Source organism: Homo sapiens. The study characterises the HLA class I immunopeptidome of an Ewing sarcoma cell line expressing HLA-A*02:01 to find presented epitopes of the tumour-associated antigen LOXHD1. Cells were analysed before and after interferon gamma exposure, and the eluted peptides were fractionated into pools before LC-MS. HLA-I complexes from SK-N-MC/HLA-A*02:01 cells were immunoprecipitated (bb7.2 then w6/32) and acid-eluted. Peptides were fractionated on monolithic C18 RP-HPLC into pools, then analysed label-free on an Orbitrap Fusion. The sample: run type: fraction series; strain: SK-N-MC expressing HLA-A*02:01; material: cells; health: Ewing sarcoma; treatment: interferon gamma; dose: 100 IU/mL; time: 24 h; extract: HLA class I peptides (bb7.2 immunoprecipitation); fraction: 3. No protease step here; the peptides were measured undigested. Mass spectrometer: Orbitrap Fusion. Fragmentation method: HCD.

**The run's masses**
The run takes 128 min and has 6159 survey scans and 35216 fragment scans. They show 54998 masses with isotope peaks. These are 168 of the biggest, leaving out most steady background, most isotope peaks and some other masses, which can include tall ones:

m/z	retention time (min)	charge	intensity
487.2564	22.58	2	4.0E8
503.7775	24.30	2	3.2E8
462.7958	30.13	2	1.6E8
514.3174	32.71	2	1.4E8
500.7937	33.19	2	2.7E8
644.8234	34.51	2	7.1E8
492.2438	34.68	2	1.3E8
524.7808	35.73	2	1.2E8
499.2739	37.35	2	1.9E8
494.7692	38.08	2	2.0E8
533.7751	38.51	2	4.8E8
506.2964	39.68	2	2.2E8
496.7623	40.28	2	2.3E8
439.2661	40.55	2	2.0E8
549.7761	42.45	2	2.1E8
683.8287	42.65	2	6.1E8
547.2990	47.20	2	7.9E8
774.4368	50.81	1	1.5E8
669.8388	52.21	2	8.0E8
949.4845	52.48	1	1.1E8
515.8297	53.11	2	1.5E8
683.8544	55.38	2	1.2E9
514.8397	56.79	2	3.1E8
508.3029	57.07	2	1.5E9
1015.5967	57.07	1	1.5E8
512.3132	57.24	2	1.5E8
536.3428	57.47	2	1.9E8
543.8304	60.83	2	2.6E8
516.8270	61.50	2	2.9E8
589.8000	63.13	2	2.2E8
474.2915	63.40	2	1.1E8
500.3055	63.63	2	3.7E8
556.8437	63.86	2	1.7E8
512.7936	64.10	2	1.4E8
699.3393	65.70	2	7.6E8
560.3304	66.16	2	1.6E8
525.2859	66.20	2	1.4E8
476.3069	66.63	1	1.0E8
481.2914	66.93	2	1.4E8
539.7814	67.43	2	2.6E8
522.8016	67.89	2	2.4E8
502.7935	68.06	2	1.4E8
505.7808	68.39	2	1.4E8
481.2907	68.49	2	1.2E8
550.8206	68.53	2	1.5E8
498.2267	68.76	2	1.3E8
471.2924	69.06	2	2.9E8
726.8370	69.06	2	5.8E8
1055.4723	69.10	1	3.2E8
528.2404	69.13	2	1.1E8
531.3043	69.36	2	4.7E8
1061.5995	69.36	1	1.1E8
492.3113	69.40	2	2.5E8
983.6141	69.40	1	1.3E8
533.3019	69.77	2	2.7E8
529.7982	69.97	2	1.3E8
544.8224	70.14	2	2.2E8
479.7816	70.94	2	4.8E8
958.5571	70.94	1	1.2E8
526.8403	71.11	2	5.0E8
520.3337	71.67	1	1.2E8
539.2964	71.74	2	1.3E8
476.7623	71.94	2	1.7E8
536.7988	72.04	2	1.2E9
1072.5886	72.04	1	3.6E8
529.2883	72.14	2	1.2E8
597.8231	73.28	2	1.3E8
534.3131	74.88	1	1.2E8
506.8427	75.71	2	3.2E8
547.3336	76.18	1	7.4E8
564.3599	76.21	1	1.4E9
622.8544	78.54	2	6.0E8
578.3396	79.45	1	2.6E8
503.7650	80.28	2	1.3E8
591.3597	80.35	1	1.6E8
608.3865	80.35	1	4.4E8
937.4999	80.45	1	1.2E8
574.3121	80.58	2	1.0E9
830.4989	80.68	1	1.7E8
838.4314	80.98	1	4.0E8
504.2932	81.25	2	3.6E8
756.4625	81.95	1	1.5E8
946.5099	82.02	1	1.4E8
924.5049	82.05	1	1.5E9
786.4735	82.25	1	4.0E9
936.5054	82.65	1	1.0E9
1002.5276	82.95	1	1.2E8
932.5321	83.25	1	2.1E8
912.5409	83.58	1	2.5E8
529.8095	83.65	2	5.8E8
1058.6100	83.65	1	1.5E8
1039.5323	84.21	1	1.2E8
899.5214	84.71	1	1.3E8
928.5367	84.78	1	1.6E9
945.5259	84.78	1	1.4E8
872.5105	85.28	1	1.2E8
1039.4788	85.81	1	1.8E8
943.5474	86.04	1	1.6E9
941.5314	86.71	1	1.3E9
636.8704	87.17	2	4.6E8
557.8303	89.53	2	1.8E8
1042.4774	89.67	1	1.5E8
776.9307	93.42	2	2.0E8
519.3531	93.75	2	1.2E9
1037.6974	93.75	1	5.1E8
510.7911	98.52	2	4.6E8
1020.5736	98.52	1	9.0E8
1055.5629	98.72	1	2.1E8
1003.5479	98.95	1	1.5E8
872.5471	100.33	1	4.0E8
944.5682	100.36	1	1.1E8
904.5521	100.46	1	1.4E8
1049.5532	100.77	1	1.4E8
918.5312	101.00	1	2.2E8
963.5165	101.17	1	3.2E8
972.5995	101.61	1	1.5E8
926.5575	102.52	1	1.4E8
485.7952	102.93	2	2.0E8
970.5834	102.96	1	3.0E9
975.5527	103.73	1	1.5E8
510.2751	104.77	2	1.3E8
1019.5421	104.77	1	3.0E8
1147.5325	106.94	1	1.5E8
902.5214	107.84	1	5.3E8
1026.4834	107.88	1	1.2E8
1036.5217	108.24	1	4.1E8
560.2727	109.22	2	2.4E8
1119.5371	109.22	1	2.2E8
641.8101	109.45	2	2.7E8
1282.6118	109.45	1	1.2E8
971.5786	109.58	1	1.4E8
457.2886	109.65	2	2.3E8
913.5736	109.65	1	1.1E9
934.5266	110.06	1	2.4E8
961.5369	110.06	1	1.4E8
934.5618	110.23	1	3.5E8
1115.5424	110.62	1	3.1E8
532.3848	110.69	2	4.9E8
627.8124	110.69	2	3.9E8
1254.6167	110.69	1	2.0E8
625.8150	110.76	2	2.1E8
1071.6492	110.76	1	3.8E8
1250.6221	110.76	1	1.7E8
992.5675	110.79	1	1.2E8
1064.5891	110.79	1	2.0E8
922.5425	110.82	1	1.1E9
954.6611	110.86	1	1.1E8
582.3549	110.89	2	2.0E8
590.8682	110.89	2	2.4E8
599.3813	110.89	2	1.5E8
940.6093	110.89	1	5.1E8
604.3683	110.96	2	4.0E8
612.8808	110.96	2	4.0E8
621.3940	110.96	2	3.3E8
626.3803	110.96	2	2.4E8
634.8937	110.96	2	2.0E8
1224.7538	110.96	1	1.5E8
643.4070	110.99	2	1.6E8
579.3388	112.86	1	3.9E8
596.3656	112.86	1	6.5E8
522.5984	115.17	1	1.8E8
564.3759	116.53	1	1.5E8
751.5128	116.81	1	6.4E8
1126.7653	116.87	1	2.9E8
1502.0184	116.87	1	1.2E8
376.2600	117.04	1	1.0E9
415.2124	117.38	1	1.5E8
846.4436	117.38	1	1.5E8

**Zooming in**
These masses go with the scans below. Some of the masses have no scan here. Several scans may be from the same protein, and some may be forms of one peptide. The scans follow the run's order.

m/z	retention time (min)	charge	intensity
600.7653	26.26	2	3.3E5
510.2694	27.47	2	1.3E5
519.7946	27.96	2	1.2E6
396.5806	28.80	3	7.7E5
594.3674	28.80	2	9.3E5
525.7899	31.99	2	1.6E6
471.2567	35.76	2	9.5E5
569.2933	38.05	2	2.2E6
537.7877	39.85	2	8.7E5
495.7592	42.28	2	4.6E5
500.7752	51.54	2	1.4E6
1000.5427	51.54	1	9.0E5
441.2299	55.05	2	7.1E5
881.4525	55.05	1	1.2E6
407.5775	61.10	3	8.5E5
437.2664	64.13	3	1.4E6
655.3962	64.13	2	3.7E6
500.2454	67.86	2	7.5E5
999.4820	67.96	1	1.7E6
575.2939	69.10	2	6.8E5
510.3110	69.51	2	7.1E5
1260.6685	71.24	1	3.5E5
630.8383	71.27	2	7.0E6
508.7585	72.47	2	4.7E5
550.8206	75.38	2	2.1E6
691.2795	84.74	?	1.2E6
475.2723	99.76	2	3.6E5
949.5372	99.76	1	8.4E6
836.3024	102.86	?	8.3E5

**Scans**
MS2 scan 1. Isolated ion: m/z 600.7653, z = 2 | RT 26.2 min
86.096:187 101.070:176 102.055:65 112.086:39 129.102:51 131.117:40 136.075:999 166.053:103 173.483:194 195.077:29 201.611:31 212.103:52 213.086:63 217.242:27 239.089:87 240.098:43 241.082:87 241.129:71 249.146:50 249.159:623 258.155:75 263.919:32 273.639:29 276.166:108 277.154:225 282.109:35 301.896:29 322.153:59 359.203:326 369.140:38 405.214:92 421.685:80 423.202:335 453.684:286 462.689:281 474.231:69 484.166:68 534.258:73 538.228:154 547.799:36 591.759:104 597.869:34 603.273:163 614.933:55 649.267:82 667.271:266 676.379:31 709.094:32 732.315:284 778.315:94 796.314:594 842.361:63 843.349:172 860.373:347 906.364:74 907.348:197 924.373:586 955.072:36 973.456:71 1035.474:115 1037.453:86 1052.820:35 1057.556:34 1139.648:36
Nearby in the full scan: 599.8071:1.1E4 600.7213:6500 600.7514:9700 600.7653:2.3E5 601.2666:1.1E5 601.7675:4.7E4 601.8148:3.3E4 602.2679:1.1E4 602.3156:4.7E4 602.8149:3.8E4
First choice: YLQEEDTRM[+15.9949] - almost certain, 99%
Protein: Nipped-B-like protein (NIPBL, Q6KC79)
Peak annotations: 136.075 (Imm-Y), 249.159 (a2), 796.314 (y6), 924.373 (y7), 860.373 (y7-CH4SO), 423.202 (y3), 359.203 (y3-CH4SO), 453.684 (y7-H2O²⁺), 732.315 (y6-CH4SO), 462.689 (y7²⁺), 667.271 (y5), 277.154 (b2), 907.348 (y7-NH3), 86.096 (Imm-L/I), 101.070 (Imm-Q), 603.273 (y5-CH4SO), 538.228 (y4), 1035.474 (b8), 591.759 (parent-H2O²⁺), 166.053 (y1), 405.214 (b3), 1037.453 (y8), 649.267 (y5-H2O), 258.155 (y2-CH4SO), 906.364 (y7-H2O), 534.258 (b4), 973.456 (y8-CH4SO), 474.231 (y4-CH4SO), 102.055 (Imm-E), 322.153 (y2), 112.086 (Imm-R-NH3)

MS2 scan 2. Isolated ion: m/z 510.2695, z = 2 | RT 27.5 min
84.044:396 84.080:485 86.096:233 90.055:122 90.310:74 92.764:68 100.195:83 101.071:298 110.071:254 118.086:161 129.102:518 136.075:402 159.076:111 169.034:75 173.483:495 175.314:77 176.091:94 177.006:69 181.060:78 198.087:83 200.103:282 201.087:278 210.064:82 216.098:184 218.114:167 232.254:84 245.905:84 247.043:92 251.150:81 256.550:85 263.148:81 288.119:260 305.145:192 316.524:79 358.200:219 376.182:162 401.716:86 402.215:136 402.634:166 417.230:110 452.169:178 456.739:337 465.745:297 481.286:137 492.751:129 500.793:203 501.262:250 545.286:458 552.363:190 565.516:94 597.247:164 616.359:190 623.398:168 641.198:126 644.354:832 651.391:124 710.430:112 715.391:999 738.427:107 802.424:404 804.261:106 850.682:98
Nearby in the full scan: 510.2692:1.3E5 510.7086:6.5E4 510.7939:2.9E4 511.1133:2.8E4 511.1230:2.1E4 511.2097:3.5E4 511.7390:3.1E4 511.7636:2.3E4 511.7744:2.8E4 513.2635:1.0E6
First choice: RM[+15.9949]LQVASQA - highly likely, 95%
Protein: WW domain-binding protein 2 (WBP2, Q969T9)
Peak annotations: 715.391 (b6), 644.354 (b5), 545.286 (b4), 802.424 (b7), 84.044 (Imm-Q-NH3), 456.739 (b8-H2O²⁺), 101.071 (Imm-Q), 465.745 (b8²⁺), 200.103 (y2-H2O), 201.087 (y2-NH3), 288.119 (y3-NH3), 501.262 (parent-H2O²⁺), 86.096 (Imm-L/I), 358.200 (b6²⁺), 305.145 (y3), 616.359 (a5), 216.098 (internal-SQ), 218.114 (y2), 376.182 (y4), 481.286 (b4-CH4SO), 651.391 (b6-CH4SO), 90.055 (y1), 159.076 (internal-AS), 417.230 (b3), 738.427 (b7-CH4SO), 401.716 (b7²⁺), 198.087 (internal-SQ-H2O)

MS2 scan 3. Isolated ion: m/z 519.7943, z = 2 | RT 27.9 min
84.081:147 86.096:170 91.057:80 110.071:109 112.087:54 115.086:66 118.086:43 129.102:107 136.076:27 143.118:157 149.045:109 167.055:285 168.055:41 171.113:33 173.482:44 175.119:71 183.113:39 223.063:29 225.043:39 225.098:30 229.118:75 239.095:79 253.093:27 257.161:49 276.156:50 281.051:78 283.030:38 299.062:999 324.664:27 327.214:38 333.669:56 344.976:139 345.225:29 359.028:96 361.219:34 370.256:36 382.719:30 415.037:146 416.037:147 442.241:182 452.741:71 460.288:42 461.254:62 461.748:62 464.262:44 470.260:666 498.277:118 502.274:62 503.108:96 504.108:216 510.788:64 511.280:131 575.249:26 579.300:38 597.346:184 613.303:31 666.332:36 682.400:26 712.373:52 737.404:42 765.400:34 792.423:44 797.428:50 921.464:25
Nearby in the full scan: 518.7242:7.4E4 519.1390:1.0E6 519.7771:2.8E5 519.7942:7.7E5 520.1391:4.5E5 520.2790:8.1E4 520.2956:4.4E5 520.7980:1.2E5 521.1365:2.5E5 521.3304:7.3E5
First choice: GLRDHSVRV - almost certain, 99%
Protein: Lipid droplet-regulating VLDL assembly factor AUP1 (AUP1, Q9Y679)
Peak annotations: 597.346 (y5), 442.241 (b4), 86.096 (Imm-L/I), 143.118 (a2), 511.280 (parent-NH3²⁺), 110.071 (Imm-H), 452.741 (b8-NH3²⁺), 510.788 (parent-H2O²⁺), 461.254 (b8²⁺), 333.669 (b6²⁺), 112.087 (Imm-R-NH3), 712.373 (y6), 257.161 (y2-NH3), 118.086 (y1), 460.288 (y4), 737.404 (a7), 579.300 (b5), 327.214 (b3), 666.332 (b6), 765.400 (b7), 171.113 (b2), 324.664 (b6-H2O²⁺)

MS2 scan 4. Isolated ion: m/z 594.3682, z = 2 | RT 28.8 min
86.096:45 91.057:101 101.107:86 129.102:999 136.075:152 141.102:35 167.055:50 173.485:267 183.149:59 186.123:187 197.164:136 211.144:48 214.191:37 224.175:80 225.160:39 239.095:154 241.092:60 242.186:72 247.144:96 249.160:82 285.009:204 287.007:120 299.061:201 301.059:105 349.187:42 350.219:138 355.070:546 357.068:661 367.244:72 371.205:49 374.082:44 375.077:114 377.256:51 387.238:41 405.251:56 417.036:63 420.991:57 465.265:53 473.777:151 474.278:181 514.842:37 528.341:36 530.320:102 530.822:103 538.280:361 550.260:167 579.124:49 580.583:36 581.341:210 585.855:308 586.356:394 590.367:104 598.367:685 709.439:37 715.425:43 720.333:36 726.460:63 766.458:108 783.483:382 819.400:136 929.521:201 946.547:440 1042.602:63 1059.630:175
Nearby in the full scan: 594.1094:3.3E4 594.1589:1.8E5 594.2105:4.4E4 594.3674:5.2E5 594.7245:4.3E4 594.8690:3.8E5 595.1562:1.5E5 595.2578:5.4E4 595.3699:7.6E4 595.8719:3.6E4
First choice: KLYGKPIRVN - almost certain, 99%
Protein: Splicing factor 3B subunit 4 (SF3B4, Q15427)
Peak annotations: 598.367 (y5), 946.547 (y8), 586.356 (parent-NH3²⁺ isotope), 783.483 (y7), 585.855 (parent-NH3²⁺), 581.341 (y5-NH3), 929.521 (y8-NH3), 474.278 (y8²⁺ isotope), 1059.630 (y9), 136.075 (Imm-Y), 473.777 (y8²⁺), 766.458 (y7-NH3), 590.367 (b5), 530.822 (y9²⁺ isotope), 530.320 (y9²⁺), 101.107 (a1), 224.175 (b2-H2O), 242.186 (b2), 367.244 (internal-PIR), 1042.602 (y9-NH3), 726.460 (y6), 405.251 (b3), 465.265 (y8-NH3²⁺), 377.256 (a3), 371.205 (y3-NH3), 86.096 (Imm-L/I), 349.187 (internal-YGK), 387.238 (b3-H2O), 225.160 (b2-NH3), 214.191 (a2), 709.439 (y6-NH3), 528.341 (b9²⁺)

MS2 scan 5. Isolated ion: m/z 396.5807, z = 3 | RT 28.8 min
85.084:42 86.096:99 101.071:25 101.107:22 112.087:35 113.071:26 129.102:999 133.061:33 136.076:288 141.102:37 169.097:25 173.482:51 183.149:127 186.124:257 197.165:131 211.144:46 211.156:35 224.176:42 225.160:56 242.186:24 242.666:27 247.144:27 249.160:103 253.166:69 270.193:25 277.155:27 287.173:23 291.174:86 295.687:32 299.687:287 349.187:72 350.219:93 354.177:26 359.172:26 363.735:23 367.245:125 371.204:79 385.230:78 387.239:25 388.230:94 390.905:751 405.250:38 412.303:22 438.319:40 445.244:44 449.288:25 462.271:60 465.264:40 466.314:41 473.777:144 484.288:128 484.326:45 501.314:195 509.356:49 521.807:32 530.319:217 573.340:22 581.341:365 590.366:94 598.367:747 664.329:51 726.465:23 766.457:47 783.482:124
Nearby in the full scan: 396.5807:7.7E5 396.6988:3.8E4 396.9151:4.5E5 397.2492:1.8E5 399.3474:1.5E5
Same neutral mass as scan 4, in a different charge state and at about the same time. The peaks in common include that scan's b2, b3, b5, y5, y6, y7, y8²⁺ and y9²⁺.
First choice: KLYGKPIRVN - almost certain, 99%
Protein: Splicing factor 3B subunit 4 (SF3B4, Q15427)
Peak annotations: 390.905 (parent-NH3³⁺), 598.367 (y5), 581.341 (y5-NH3), 136.076 (Imm-Y), 299.687 (y5²⁺), 186.124 (internal-GK), 530.319 (y9²⁺), 501.314 (y4), 473.777 (y8²⁺), 484.288 (y4-NH3), 183.149 (internal-PI-CO), 367.245 (internal-PIR), 783.482 (y7), 249.160 (internal-LY-CO), 86.096 (Imm-L/I), 388.230 (y3), 590.366 (b5), 291.174 (y5-NH3²⁺), 371.204 (y3-NH3), 349.187 (internal-YGK), 462.271 (b4), 225.160 (b2-NH3), 766.457 (y7-NH3), 211.144 (internal-PI), 445.244 (b4-NH3), 224.176 (b2-H2O), 466.314 (internal-PIRV), 465.264 (y8-NH3²⁺), 405.250 (b3), 112.087 (Imm-R-NH3), 133.061 (y1), 295.687 (b5²⁺), 521.807 (y9-NH3²⁺), 277.155 (internal-LY), 387.239 (b3-H2O), 270.193 (internal-IR), 242.186 (b2), 363.735 (y6²⁺), 287.173 (b5-NH3²⁺), 726.465 (y6), 101.107 (a1), 573.340 (b5-NH3)

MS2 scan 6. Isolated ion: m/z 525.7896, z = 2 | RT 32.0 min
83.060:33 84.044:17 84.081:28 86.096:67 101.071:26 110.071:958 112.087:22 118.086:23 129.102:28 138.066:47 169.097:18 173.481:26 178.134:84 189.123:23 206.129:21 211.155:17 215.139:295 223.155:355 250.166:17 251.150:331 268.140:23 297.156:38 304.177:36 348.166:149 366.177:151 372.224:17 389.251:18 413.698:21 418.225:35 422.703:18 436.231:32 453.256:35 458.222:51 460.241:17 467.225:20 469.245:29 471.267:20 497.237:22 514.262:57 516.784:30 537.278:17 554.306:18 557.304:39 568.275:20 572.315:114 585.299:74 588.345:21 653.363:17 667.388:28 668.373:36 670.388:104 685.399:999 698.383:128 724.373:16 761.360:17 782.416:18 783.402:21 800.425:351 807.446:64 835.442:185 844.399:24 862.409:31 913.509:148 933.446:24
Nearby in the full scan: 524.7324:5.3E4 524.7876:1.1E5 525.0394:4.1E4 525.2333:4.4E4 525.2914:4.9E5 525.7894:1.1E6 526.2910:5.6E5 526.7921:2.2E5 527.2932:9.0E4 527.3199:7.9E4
First choice: HLDPAQRTL - almost certain, 99%
Protein: Zinc finger protein 37A (ZNF37A, P17032)
Peak annotations: 685.399 (y6), 110.071 (Imm-H), 223.155 (a2), 800.425 (y7), 251.150 (b2), 215.139 (y2-H2O), 366.177 (b3), 348.166 (b3-H2O), 913.509 (y8), 86.096 (Imm-L/I), 297.156 (internal-PAQ), 668.373 (y6-NH3), 453.256 (internal-PAQR), 516.784 (parent-H2O²⁺), 667.388 (y6-H2O), 101.071 (Imm-Q), 112.087 (Imm-R-NH3), 588.345 (y5), 783.402 (y7-NH3), 554.306 (internal-PAQRT), 389.251 (y3), 782.416 (y7-H2O), 169.097 (internal-PA), 460.241 (b8²⁺), 84.044 (Imm-Q-NH3), 372.224 (y3-NH3)

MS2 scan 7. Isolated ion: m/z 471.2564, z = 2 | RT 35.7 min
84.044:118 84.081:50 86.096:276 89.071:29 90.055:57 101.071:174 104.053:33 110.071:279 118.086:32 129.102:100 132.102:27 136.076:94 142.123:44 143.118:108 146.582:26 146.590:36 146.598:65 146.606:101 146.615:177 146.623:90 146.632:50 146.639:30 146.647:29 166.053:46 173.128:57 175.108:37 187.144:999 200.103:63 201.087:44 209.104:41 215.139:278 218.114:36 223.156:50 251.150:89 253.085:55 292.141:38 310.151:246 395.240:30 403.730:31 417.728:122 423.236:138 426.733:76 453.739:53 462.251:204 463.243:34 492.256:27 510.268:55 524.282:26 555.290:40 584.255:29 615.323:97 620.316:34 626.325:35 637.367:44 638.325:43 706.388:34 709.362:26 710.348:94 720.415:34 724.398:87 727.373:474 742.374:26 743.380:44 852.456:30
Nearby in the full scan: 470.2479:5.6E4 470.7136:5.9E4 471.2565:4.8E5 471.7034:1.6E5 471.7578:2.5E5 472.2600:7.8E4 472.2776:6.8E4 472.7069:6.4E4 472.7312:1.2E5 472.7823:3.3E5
First choice: TLTAHLSQA - almost certain, 99%
Protein: Nuclear pore complex protein Nup205 (NUP205, Q92621)
Peak annotations: 187.144 (a2), 727.373 (y7), 110.071 (Imm-H), 215.139 (b2), 86.096 (Imm-L/I), 310.151 (internal-TAH), 462.251 (parent-H2O²⁺), 101.071 (Imm-Q), 423.236 (internal-LTAH), 417.728 (b8-H2O²⁺), 84.044 (Imm-Q-NH3), 710.348 (y7-NH3), 251.150 (internal-HL), 724.398 (b7), 426.733 (b8²⁺), 200.103 (y2-H2O), 90.055 (y1), 223.156 (internal-HL-CO), 201.087 (y2-NH3), 637.367 (b6), 209.104 (internal-AH), 555.290 (y5), 292.141 (internal-TAH-H2O), 218.114 (y2), 626.325 (y6), 706.388 (b7-H2O), 852.456 (b8), 709.362 (y7-H2O), 524.282 (b5)

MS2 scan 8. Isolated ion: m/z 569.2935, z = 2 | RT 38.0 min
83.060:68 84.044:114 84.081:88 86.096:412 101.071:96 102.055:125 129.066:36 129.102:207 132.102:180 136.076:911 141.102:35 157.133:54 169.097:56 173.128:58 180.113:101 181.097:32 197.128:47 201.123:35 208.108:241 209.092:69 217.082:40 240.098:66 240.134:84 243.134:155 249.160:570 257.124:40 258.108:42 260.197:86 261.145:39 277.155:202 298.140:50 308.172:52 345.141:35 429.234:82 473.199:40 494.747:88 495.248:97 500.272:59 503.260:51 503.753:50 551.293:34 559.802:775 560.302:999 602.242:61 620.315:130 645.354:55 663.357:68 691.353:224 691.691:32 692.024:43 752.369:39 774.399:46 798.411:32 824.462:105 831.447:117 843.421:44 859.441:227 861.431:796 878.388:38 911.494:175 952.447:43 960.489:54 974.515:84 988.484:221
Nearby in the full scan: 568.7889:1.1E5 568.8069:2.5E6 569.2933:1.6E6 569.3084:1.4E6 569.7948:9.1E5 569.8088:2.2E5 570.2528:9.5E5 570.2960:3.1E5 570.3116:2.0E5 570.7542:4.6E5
First choice: YLSEQQEKL - almost certain, 99%
Protein: Protein hinderin (KIAA1328, Q86T90)
Peak annotations: 136.076 (Imm-Y), 861.431 (y7), 249.160 (a2), 86.096 (Imm-L/I), 277.155 (b2), 132.102 (y1), 102.055 (Imm-E), 84.044 (Imm-E-H2O), 101.071 (Imm-Q), 84.081 (Imm-K-NH3), 260.197 (y2), 974.515 (y8), 240.098 (internal-EQ-H2O), 500.272 (y4-NH3), 173.128 (internal-LS-CO), 645.354 (y5), 774.399 (y6), 843.421 (y7-H2O), 258.108 (internal-EQ), 473.199 (internal-SEQQ), 257.124 (internal-QQ), 217.082 (internal-SE), 878.388 (b7), 345.141 (internal-SEQ), 201.123 (internal-LS)

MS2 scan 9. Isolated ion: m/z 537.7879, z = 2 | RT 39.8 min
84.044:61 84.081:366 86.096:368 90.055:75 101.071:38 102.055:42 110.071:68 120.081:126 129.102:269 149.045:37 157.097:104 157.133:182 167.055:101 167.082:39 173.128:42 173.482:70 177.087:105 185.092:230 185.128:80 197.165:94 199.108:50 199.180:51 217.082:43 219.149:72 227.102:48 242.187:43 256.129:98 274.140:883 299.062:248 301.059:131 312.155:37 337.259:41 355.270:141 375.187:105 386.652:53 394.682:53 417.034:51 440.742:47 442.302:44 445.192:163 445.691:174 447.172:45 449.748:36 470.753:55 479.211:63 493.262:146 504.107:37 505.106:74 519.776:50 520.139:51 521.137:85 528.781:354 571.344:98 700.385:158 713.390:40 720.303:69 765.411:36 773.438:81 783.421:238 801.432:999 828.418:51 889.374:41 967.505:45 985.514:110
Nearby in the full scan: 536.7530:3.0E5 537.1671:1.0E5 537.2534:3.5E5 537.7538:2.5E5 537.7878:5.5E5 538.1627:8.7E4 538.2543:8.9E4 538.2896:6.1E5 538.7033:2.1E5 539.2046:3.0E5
First choice: KLLSEETPSA - almost certain, 99%
Protein: Lysine-specific demethylase 5B (KDM5B, Q9UGL1)
Peak annotations: 801.432 (b7), 274.140 (y3), 86.096 (Imm-L/I), 84.081 (Imm-K-NH3), 528.781 (parent-H2O²⁺), 783.421 (b7-H2O), 185.092 (internal-PS), 700.385 (b6), 493.262 (b9²⁺), 355.270 (b3), 985.514 (b9), 375.187 (y4), 177.087 (y2), 157.097 (internal-PS-CO), 256.129 (y3-H2O), 571.344 (b5), 773.438 (a7), 90.055 (y1), 720.303 (y7), 84.044 (Imm-E-H2O), 199.108 (internal-TP), 440.742 (b8-H2O²⁺), 447.172 (internal-SEET), 967.505 (b9-H2O), 442.302 (b4), 217.082 (internal-SE), 242.187 (b2), 102.055 (Imm-E), 337.259 (b3-H2O), 167.082 (internal-PS-H2O), 449.748 (b8²⁺)

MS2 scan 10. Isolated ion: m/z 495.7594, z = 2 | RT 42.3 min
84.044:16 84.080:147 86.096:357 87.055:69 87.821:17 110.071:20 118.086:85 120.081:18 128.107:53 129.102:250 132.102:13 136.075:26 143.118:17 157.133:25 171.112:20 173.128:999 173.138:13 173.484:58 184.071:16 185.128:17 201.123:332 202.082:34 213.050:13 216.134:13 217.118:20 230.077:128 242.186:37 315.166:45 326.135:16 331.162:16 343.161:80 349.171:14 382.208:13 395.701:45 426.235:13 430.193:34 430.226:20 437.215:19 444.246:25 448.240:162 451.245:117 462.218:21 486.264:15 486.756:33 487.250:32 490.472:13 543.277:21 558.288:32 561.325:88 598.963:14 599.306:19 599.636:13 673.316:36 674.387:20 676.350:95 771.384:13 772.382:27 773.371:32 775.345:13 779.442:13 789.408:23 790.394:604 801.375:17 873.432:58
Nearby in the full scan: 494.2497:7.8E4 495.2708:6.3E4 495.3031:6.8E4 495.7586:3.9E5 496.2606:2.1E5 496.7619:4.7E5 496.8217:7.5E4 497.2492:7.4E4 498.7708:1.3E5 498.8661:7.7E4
First choice: SINDIKSDV - almost certain, 99%
Protein: Microcephalin (MCPH1, Q8NEM0)
Peak annotations: 173.128 (a2), 790.394 (y7), 86.096 (Imm-L/I), 201.123 (b2), 448.240 (y4), 84.080 (Imm-K-NH3), 230.077 (internal-ND), 676.350 (y6), 561.325 (y5), 118.086 (y1), 343.161 (internal-IND), 87.055 (Imm-N), 873.432 (b8), 315.166 (b3), 395.701 (y7²⁺), 242.186 (internal-IK), 430.193 (b4), 202.082 (internal-ND-CO), 486.756 (parent-H2O²⁺), 487.250 (parent-NH3²⁺), 773.371 (y7-NH3), 772.382 (y7-H2O), 444.246 (internal-DIKS), 543.277 (b5), 430.226 (y4-H2O), 437.215 (b8²⁺), 331.162 (internal-KSD), 216.134 (internal-KS)

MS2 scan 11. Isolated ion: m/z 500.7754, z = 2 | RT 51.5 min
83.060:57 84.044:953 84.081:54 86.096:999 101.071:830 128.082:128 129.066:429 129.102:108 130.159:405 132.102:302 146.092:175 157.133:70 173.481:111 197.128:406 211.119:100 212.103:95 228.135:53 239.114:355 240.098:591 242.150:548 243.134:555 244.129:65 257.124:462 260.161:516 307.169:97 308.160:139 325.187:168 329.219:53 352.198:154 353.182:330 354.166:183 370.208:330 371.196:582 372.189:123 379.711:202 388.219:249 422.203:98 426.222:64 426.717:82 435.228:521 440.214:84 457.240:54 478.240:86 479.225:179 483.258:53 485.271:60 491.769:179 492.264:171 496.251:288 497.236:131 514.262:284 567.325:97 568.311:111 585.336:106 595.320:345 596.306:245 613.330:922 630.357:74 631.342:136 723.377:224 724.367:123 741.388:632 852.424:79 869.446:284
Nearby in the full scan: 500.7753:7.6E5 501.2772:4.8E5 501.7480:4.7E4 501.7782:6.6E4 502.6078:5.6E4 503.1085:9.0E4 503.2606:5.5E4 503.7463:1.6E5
First choice: QQISGVQQI - almost certain, 99%
Protein: Nuclear transcription factor Y subunit beta (NFYB, P25208)
Peak annotations: 86.096 (Imm-L/I), 84.044 (Imm-Q-NH3), 613.330 (b6), 101.071 (a1), 741.388 (b7), 240.098 (b2-NH3), 371.196 (y3-NH3), 243.134 (y2-NH3), 242.150 (y2-H2O), 260.161 (y2), 257.124 (b2), 239.114 (b2-H2O), 595.320 (b6-H2O), 353.182 (b3-NH3), 370.208 (b3), 132.102 (y1), 496.251 (b5-H2O), 514.262 (b5), 869.446 (b8), 388.219 (y3), 596.306 (b6-NH3), 723.377 (b7-H2O), 491.769 (parent-H2O²⁺), 492.264 (parent-NH3²⁺), 352.198 (b3-H2O), 631.342 (y6), 497.236 (b5-NH3), 372.189 (internal-SGVQ), 724.367 (b7-NH3), 585.336 (a6), 440.214 (b4-NH3), 852.424 (b8-NH3), 244.129 (internal-SGV), 457.240 (b4), 228.135 (internal-VQ)

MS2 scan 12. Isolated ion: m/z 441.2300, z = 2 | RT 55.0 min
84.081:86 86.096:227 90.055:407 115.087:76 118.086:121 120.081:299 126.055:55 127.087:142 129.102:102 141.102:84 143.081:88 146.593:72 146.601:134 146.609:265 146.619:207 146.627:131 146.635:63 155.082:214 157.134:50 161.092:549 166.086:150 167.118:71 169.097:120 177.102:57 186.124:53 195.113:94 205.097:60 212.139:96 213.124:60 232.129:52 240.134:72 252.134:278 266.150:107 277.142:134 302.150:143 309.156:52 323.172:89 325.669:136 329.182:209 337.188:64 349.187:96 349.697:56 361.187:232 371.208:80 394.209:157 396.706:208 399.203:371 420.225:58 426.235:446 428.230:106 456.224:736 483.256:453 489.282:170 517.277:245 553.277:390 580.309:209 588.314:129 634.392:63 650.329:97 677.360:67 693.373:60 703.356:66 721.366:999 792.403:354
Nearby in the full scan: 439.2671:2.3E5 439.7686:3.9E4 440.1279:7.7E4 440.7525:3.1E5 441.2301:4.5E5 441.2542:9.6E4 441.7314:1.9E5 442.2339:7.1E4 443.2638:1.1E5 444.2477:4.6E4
First choice: FGPPGPPAAA - almost certain, 98%
Protein: Inter-alpha-trypsin inhibitor heavy chain H4 (ITIH4, Q3T052, Bos taurus), a common contaminant
Peak annotations: 721.366 (b8), 456.224 (b5), 161.092 (y2), 483.256 (y6), 426.235 (y5), 90.055 (y1), 553.277 (b6), 399.203 (b4), 792.403 (b9), 120.081 (Imm-F), 252.134 (internal-GPP), 517.277 (internal-PPGPPA), 155.082 (internal-GP), 580.309 (y7), 329.182 (y4), 302.150 (b3), 127.087 (internal-GP-CO), 169.097 (internal-PA), 266.150 (internal-PPA), 428.230 (a5), 650.329 (b7), 349.187 (internal-PPGP), 195.113 (internal-PP), 323.172 (internal-GPPA), 143.081 (y2-H2O), 141.102 (internal-PA-CO), 371.208 (a4), 240.134 (internal-PAA), 167.118 (internal-PP-CO), 677.360 (y8), 703.356 (b8-H2O), 337.188 (internal-PPAA), 205.097 (b2), 693.373 (a8), 420.225 (internal-PGPPA), 177.102 (a2), 309.156 (internal-GPPG), 232.129 (y3)

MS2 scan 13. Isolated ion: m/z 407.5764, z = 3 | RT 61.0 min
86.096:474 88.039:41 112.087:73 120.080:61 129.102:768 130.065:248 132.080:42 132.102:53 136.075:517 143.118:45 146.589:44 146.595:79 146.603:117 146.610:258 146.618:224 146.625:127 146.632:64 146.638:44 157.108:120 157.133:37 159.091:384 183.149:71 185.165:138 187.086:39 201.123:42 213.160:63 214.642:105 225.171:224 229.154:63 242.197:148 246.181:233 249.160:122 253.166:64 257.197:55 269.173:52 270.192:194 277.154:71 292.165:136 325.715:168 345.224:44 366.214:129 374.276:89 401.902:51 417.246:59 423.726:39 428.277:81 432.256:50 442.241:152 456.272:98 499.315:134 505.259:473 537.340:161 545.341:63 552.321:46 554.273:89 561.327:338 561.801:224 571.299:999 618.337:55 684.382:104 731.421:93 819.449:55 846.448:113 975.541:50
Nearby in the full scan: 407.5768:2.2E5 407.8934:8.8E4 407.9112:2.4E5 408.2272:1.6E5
First choice: RLWDLYKKV - almost certain, 99%
Protein: Cryptochrome-2 (CRY2, Q49AN0)
Peak annotations: 571.299 (b4), 136.075 (Imm-Y), 86.096 (Imm-L/I), 159.091 (Imm-W), 246.181 (y2), 270.192 (b2), 325.715 (y5²⁺), 537.340 (y4), 242.197 (a2), 292.165 (internal-YK), 249.160 (internal-LY-CO), 684.382 (b5), 456.272 (b3), 374.276 (y3), 554.273 (b4-NH3), 428.277 (a3), 112.087 (Imm-R-NH3), 277.154 (internal-LY), 253.166 (b2-NH3), 229.154 (y2-NH3), 257.197 (internal-KK), 269.173 (y4²⁺), 401.902 (parent-NH3³⁺), 975.541 (b7), 552.321 (b8²⁺), 88.039 (Imm-D)
Looks chimeric with: VLYDWKERL (3+), giving 132.102 (y1), 213.160 (b2), 417.246 (y3), 545.341 (y4), 731.421 (y5), 846.448 (y6)

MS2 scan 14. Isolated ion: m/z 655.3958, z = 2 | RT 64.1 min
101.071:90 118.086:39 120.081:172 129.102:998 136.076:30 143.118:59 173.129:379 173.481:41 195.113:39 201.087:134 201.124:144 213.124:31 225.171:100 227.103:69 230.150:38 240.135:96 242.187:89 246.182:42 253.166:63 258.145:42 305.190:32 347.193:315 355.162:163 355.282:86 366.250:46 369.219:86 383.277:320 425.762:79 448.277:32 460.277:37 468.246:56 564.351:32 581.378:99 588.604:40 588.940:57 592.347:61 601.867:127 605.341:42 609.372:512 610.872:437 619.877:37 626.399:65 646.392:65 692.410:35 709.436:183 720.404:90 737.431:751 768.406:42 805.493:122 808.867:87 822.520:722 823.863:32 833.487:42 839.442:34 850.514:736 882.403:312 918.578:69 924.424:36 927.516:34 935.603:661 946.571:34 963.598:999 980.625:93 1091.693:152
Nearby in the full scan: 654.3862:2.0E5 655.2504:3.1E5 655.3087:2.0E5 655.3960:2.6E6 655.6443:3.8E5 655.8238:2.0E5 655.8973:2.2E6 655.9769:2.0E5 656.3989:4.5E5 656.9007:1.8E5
First choice: RLLPEQLIKEA - almost certain, 99%
Protein: Nuclear pore complex protein Nup205 (NUP205, Q92621)
Peak annotations: 963.598 (b8), 737.431 (b6), 850.514 (b7), 822.520 (a7), 935.603 (a8), 609.372 (b5), 610.872 (b10²⁺), 383.277 (b3), 347.193 (y3), 709.436 (a6), 355.162 (internal-PEQ), 1091.693 (b9), 201.087 (y2-H2O), 601.867 (b10-H2O²⁺), 581.378 (a5), 240.135 (internal-KE-H2O), 101.071 (Imm-Q), 720.404 (b6-NH3), 242.187 (internal-IK), 355.282 (a3), 369.219 (b6²⁺), 425.762 (b7²⁺), 227.103 (internal-PE), 646.392 (parent-H2O²⁺), 253.166 (b2-NH3), 592.347 (b5-NH3), 468.246 (internal-LPEQ), 366.250 (b3-NH3), 258.145 (internal-KE), 833.487 (b7-NH3), 230.150 (internal-KE-CO), 460.277 (y4), 927.516 (y8), 946.571 (b8-NH3), 305.190 (b5²⁺)

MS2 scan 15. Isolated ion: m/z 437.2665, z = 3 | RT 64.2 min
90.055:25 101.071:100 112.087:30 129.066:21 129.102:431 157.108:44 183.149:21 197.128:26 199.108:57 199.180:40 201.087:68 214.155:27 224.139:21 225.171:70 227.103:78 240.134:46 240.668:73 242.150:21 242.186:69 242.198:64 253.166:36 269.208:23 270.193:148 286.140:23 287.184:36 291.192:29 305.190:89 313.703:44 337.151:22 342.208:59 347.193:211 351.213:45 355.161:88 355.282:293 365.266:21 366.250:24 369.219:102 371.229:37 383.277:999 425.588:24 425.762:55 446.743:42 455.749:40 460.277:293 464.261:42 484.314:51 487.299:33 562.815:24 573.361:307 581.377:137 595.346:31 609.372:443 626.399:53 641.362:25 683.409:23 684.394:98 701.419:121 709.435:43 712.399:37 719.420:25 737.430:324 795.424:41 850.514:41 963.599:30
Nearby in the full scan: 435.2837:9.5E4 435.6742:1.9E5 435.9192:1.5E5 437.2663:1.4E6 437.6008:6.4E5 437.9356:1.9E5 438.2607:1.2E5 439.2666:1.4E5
The same neutral mass as scan 14, at another charge and at about the same time. Shared peaks include scan 14's b5²⁺, b6, b6²⁺, b7, b7²⁺, b8, y3 and y4.
First choice: RLLPEQLIKEA - almost certain, 99%
Protein: Nuclear pore complex protein Nup205 (NUP205, Q92621)
Peak annotations: 383.277 (b3), 609.372 (b5), 737.430 (b6), 573.361 (y5), 355.282 (a3), 460.277 (y4), 347.193 (y3), 270.193 (b2), 581.377 (a5), 701.419 (y6), 369.219 (b6²⁺), 101.071 (Imm-Q), 684.394 (y6-NH3), 305.190 (b5²⁺), 355.161 (internal-PEQ), 227.103 (internal-PE), 240.668 (b4²⁺), 242.186 (internal-IK), 201.087 (y2-H2O), 242.198 (a2), 342.208 (y6-H2O²⁺), 199.108 (internal-PE-CO), 425.762 (b7²⁺), 484.314 (internal-LIKE), 351.213 (y6²⁺), 709.435 (a6), 464.261 (y8²⁺), 850.514 (b7), 455.749 (y8-NH3²⁺), 371.229 (internal-IKE), 253.166 (b2-NH3), 287.184 (y5²⁺), 963.599 (b8), 112.087 (Imm-R-NH3), 214.155 (internal-QL-CO), 719.420 (b6-H2O), 90.055 (y1), 366.250 (b3-NH3), 683.409 (y6-H2O), 337.151 (internal-PEQ-H2O), 365.266 (b3-H2O), 242.150 (internal-QL)

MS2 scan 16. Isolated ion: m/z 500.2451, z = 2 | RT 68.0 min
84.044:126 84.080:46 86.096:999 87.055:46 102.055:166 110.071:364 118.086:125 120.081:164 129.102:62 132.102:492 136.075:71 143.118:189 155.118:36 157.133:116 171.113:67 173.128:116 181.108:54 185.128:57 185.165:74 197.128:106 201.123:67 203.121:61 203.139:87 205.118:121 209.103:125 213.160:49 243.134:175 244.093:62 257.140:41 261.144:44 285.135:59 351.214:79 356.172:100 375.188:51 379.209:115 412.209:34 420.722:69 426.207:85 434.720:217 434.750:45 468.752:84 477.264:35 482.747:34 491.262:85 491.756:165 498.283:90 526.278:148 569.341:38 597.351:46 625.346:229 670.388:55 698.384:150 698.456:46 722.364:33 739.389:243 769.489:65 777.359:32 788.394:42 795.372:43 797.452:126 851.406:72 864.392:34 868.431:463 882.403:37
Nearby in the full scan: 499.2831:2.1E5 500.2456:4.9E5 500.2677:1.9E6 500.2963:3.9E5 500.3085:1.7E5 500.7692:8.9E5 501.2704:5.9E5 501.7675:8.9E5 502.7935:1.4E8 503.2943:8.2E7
First choice: ALSAM[+15.9949]GFTSV - highly likely, 90%
Protein: Interferon alpha-inducible protein 27-like protein 1 (IFI27L1, Q96BM0)
Peak annotations: 86.096 (Imm-L/I), 120.081 (Imm-F), 118.086 (y1), 205.118 (y2), 157.133 (a2), 185.128 (b2), 795.372 (b8), 882.403 (b9), 864.392 (b9-H2O), 777.359 (b8-H2O)
Looks chimeric with: GLAHFVNEI (2+), giving 132.102 (y1), 171.113 (b2), 261.144 (y2), 375.188 (y3), 379.209 (b4), 526.278 (b5), 625.346 (b6), 739.389 (b7), 868.431 (b8)

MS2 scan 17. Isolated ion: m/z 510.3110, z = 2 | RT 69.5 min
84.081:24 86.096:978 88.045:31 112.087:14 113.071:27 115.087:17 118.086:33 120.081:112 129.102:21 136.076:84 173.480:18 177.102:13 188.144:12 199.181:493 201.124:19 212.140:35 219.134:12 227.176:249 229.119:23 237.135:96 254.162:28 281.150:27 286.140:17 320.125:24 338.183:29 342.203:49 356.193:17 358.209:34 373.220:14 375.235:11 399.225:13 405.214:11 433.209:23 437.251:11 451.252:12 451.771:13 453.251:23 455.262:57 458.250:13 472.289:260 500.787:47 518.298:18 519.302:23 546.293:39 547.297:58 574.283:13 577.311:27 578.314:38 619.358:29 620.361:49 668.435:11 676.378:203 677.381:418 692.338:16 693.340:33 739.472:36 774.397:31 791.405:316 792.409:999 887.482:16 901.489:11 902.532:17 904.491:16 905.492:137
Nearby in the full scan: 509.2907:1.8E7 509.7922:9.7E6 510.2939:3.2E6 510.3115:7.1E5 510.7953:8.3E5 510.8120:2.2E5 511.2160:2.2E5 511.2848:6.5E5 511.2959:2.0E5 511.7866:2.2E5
First choice: ILKDVVAYV - about even, 45%; else something unlisted - about even, 55%
Protein: Microcephalin (MCPH1, Q8NEM0), if the peptide is right
Peak annotations: 86.096 (Imm-L/I), 199.181 (a2), 227.176 (b2), 136.076 (Imm-Y), 739.472 (b7), 118.086 (y1), 281.150 (y2), 84.081 (Imm-K-NH3), 902.532 (b8), 451.771 (b8²⁺), 451.252 (y4), 668.435 (b6)
Looks chimeric with: LLDGFPRTV (2+), giving 219.134 (y2), 342.203 (b3), 375.235 (y3), 399.225 (b4), 472.289 (y4), 546.293 (b5), 619.358 (y5), 676.378 (y6), 791.405 (y7), 904.491 (y8)

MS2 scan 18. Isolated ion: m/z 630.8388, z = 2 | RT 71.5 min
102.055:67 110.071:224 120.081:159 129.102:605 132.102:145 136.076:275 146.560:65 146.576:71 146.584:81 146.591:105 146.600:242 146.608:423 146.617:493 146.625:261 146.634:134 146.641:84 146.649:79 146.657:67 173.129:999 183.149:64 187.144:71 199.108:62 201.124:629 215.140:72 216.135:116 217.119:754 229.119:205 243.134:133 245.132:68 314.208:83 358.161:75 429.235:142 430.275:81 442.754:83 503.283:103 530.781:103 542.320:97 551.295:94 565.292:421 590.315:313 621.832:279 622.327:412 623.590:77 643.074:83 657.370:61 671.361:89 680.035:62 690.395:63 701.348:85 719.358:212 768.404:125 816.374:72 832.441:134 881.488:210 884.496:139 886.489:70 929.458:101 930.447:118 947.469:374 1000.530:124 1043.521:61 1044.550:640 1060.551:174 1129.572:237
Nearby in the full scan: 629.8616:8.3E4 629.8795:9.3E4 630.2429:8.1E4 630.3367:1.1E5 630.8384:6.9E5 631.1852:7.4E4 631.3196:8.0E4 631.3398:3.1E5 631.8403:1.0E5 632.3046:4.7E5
First choice: SLIDLESKNEL - almost certain, 99%
Protein: Epidermal growth factor receptor kinase substrate 8 (EPS8, Q12929)
Peak annotations: 173.129 (a2), 201.124 (b2), 565.292 (b10²⁺), 622.327 (parent-NH3²⁺), 947.469 (y8), 590.315 (y5), 621.832 (parent-H2O²⁺), 1129.572 (b10), 719.358 (y6), 229.119 (internal-ID), 1060.551 (y9), 132.102 (y1), 429.235 (b4), 832.441 (y7), 243.134 (y2-H2O), 1000.530 (b9), 930.447 (y8-NH3), 216.135 (internal-SK), 503.283 (y4), 530.781 (y9²⁺), 929.458 (y8-H2O), 542.320 (b5), 671.361 (b6), 701.348 (y6-H2O), 314.208 (b3), 358.161 (y3-NH3), 886.489 (b8), 102.055 (Imm-E), 1043.521 (y9-NH3)

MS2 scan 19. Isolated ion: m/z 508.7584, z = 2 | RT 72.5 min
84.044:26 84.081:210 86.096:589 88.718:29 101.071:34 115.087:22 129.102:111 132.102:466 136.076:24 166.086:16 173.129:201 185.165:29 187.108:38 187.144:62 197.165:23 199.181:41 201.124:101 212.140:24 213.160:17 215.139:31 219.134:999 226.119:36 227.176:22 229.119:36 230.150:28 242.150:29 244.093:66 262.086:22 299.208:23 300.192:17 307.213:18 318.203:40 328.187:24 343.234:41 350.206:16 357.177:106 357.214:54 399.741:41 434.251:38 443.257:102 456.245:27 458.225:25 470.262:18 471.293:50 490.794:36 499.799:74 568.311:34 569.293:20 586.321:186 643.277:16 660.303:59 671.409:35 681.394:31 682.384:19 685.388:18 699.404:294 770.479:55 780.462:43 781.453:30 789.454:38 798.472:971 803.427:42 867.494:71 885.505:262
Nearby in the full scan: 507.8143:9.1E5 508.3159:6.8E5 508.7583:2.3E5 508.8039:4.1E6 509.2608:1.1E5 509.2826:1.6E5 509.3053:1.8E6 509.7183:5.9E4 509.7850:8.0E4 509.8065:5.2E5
First choice: none found
Some peaks fit a peptide that may have been co-isolated: KTIQDLVSL (2+), giving 132.102 (y1), 219.134 (y2), 230.150 (b2), 318.203 (y3), 343.234 (b3), 471.293 (b4), 586.321 (b5), 699.404 (b6), 798.472 (b7), 885.505 (b8)

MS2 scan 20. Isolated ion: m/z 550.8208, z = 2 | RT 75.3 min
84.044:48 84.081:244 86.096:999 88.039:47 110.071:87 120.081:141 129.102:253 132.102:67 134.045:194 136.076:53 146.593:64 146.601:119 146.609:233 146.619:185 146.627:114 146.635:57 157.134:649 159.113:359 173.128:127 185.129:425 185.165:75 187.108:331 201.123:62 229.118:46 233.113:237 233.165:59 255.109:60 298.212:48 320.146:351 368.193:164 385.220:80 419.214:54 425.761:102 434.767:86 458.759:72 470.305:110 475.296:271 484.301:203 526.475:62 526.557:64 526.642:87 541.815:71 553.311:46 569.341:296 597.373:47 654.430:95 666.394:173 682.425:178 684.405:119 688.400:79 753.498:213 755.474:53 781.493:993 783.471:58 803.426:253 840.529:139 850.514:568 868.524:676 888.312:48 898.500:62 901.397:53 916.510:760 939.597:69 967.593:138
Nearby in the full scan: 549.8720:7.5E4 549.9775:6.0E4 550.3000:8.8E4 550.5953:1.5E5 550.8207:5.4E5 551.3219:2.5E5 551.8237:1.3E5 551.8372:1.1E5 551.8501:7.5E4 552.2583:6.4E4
First choice: ALLDRIVSVD - almost certain, 99%
Protein: Nuclear pore complex protein Nup205 (NUP205, Q92621)
Peak annotations: 86.096 (Imm-L/I), 781.493 (b7), 916.510 (y8), 868.524 (b8), 157.134 (a2), 850.514 (b8-H2O), 185.129 (b2), 159.113 (internal-VS-CO), 320.146 (y3), 187.108 (internal-VS), 569.341 (b5), 475.296 (b9-H2O²⁺), 803.426 (y7), 233.113 (y2), 753.498 (a7), 484.301 (b9²⁺), 134.045 (y1), 682.425 (b6), 840.529 (a8), 967.593 (b9), 425.761 (b8-H2O²⁺), 654.430 (a6), 434.767 (b8²⁺), 385.220 (internal-LDR), 688.400 (y6), 458.759 (y8²⁺), 541.815 (parent-H2O²⁺), 939.597 (a9), 898.500 (y8-H2O), 201.123 (internal-LD-CO), 419.214 (y4), 298.212 (b3), 88.039 (Imm-D), 229.118 (internal-LD)

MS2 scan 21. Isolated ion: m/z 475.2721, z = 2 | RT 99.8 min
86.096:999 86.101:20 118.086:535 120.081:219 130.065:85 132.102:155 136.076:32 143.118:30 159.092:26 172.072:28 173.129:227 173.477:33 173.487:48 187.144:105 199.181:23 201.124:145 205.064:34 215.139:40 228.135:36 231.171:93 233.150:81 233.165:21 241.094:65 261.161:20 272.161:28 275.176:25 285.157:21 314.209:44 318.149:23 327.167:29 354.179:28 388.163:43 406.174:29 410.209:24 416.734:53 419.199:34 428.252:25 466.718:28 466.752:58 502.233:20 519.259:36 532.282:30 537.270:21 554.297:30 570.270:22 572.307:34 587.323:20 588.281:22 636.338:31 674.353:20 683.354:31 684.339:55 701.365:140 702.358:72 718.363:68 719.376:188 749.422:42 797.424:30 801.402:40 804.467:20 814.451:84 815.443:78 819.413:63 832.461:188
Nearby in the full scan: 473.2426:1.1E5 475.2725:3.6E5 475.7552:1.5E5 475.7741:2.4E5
First choice: SLINGSFLV - almost certain, 99%
Protein: Tyrosine-protein kinase ABL2 (ABL2, P42684)
Peak annotations: 86.096 (Imm-L/I), 118.086 (y1), 173.129 (a2), 120.081 (Imm-F), 719.376 (b7), 832.461 (b8), 201.124 (b2), 701.365 (b7-H2O), 231.171 (y2), 814.451 (b8-H2O), 314.209 (b3), 749.422 (y7), 228.135 (internal-IN), 572.307 (b6), 636.338 (y6), 554.297 (b6-H2O), 406.174 (internal-NGSF), 172.072 (internal-NG), 428.252 (b4), 233.165 (internal-FL-CO), 285.157 (internal-ING), 804.467 (a8), 261.161 (internal-FL)

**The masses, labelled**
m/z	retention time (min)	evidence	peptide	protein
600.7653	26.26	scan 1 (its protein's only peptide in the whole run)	YLQEEDTRM[+15.9949]	NIPBL (rests on one peptide)
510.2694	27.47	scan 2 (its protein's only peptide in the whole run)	RM[+15.9949]LQVASQA	WBP2 (rests on one peptide)
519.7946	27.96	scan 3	GLRDHSVRV	AUP1
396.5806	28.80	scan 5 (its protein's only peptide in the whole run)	KLYGKPIRVN	SF3B4 (rests on one peptide)
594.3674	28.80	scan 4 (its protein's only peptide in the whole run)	KLYGKPIRVN	SF3B4 (rests on one peptide)
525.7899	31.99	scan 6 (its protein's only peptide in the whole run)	HLDPAQRTL	ZNF37A (rests on one peptide)
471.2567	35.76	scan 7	TLTAHLSQA	NUP205
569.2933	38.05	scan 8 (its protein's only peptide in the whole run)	YLSEQQEKL	KIAA1328 (rests on one peptide)
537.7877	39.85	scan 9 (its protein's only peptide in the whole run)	KLLSEETPSA	KDM5B (rests on one peptide)
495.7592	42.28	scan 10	SINDIKSDV	MCPH1
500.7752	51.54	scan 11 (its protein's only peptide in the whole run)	QQISGVQQI	NFYB (rests on one peptide)
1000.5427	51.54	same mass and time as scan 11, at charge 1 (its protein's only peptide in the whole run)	QQISGVQQI	NFYB (rests on one peptide)
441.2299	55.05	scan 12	FGPPGPPAAA	ITIH4 of Bos taurus, a contaminant
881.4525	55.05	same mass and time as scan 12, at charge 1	FGPPGPPAAA	ITIH4 of Bos taurus, a contaminant
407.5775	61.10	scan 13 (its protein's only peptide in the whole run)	RLWDLYKKV	CRY2 (rests on one peptide)
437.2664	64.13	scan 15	RLLPEQLIKEA	NUP205
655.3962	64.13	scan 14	RLLPEQLIKEA	NUP205
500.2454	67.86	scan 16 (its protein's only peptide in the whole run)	ALSAM[+15.9949]GFTSV	IFI27L1 (rests on one peptide)
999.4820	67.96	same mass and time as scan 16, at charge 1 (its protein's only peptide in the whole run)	ALSAM[+15.9949]GFTSV	IFI27L1 (rests on one peptide)
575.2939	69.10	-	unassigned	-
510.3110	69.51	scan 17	ILKDVVAYV (only a guess)	MCPH1, if the peptide is right
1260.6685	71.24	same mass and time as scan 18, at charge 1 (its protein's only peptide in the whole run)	SLIDLESKNEL	EPS8 (rests on one peptide)
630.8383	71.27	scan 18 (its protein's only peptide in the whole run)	SLIDLESKNEL	EPS8 (rests on one peptide)
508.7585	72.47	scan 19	unassigned	-
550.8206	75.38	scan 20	ALLDRIVSVD	NUP205
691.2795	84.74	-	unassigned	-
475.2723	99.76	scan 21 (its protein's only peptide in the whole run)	SLINGSFLV	ABL2 (rests on one peptide)
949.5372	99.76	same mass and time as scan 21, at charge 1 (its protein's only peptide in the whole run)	SLINGSFLV	ABL2 (rests on one peptide)
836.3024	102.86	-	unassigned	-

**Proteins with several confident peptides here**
- Scans 7, 14, 15 and 20: 3 peptides of Nuclear pore complex protein Nup205 (NUP205, Q92621). These scans cover residues 84-94, 1341-1349 and 1498-1507 of its 2012 residues.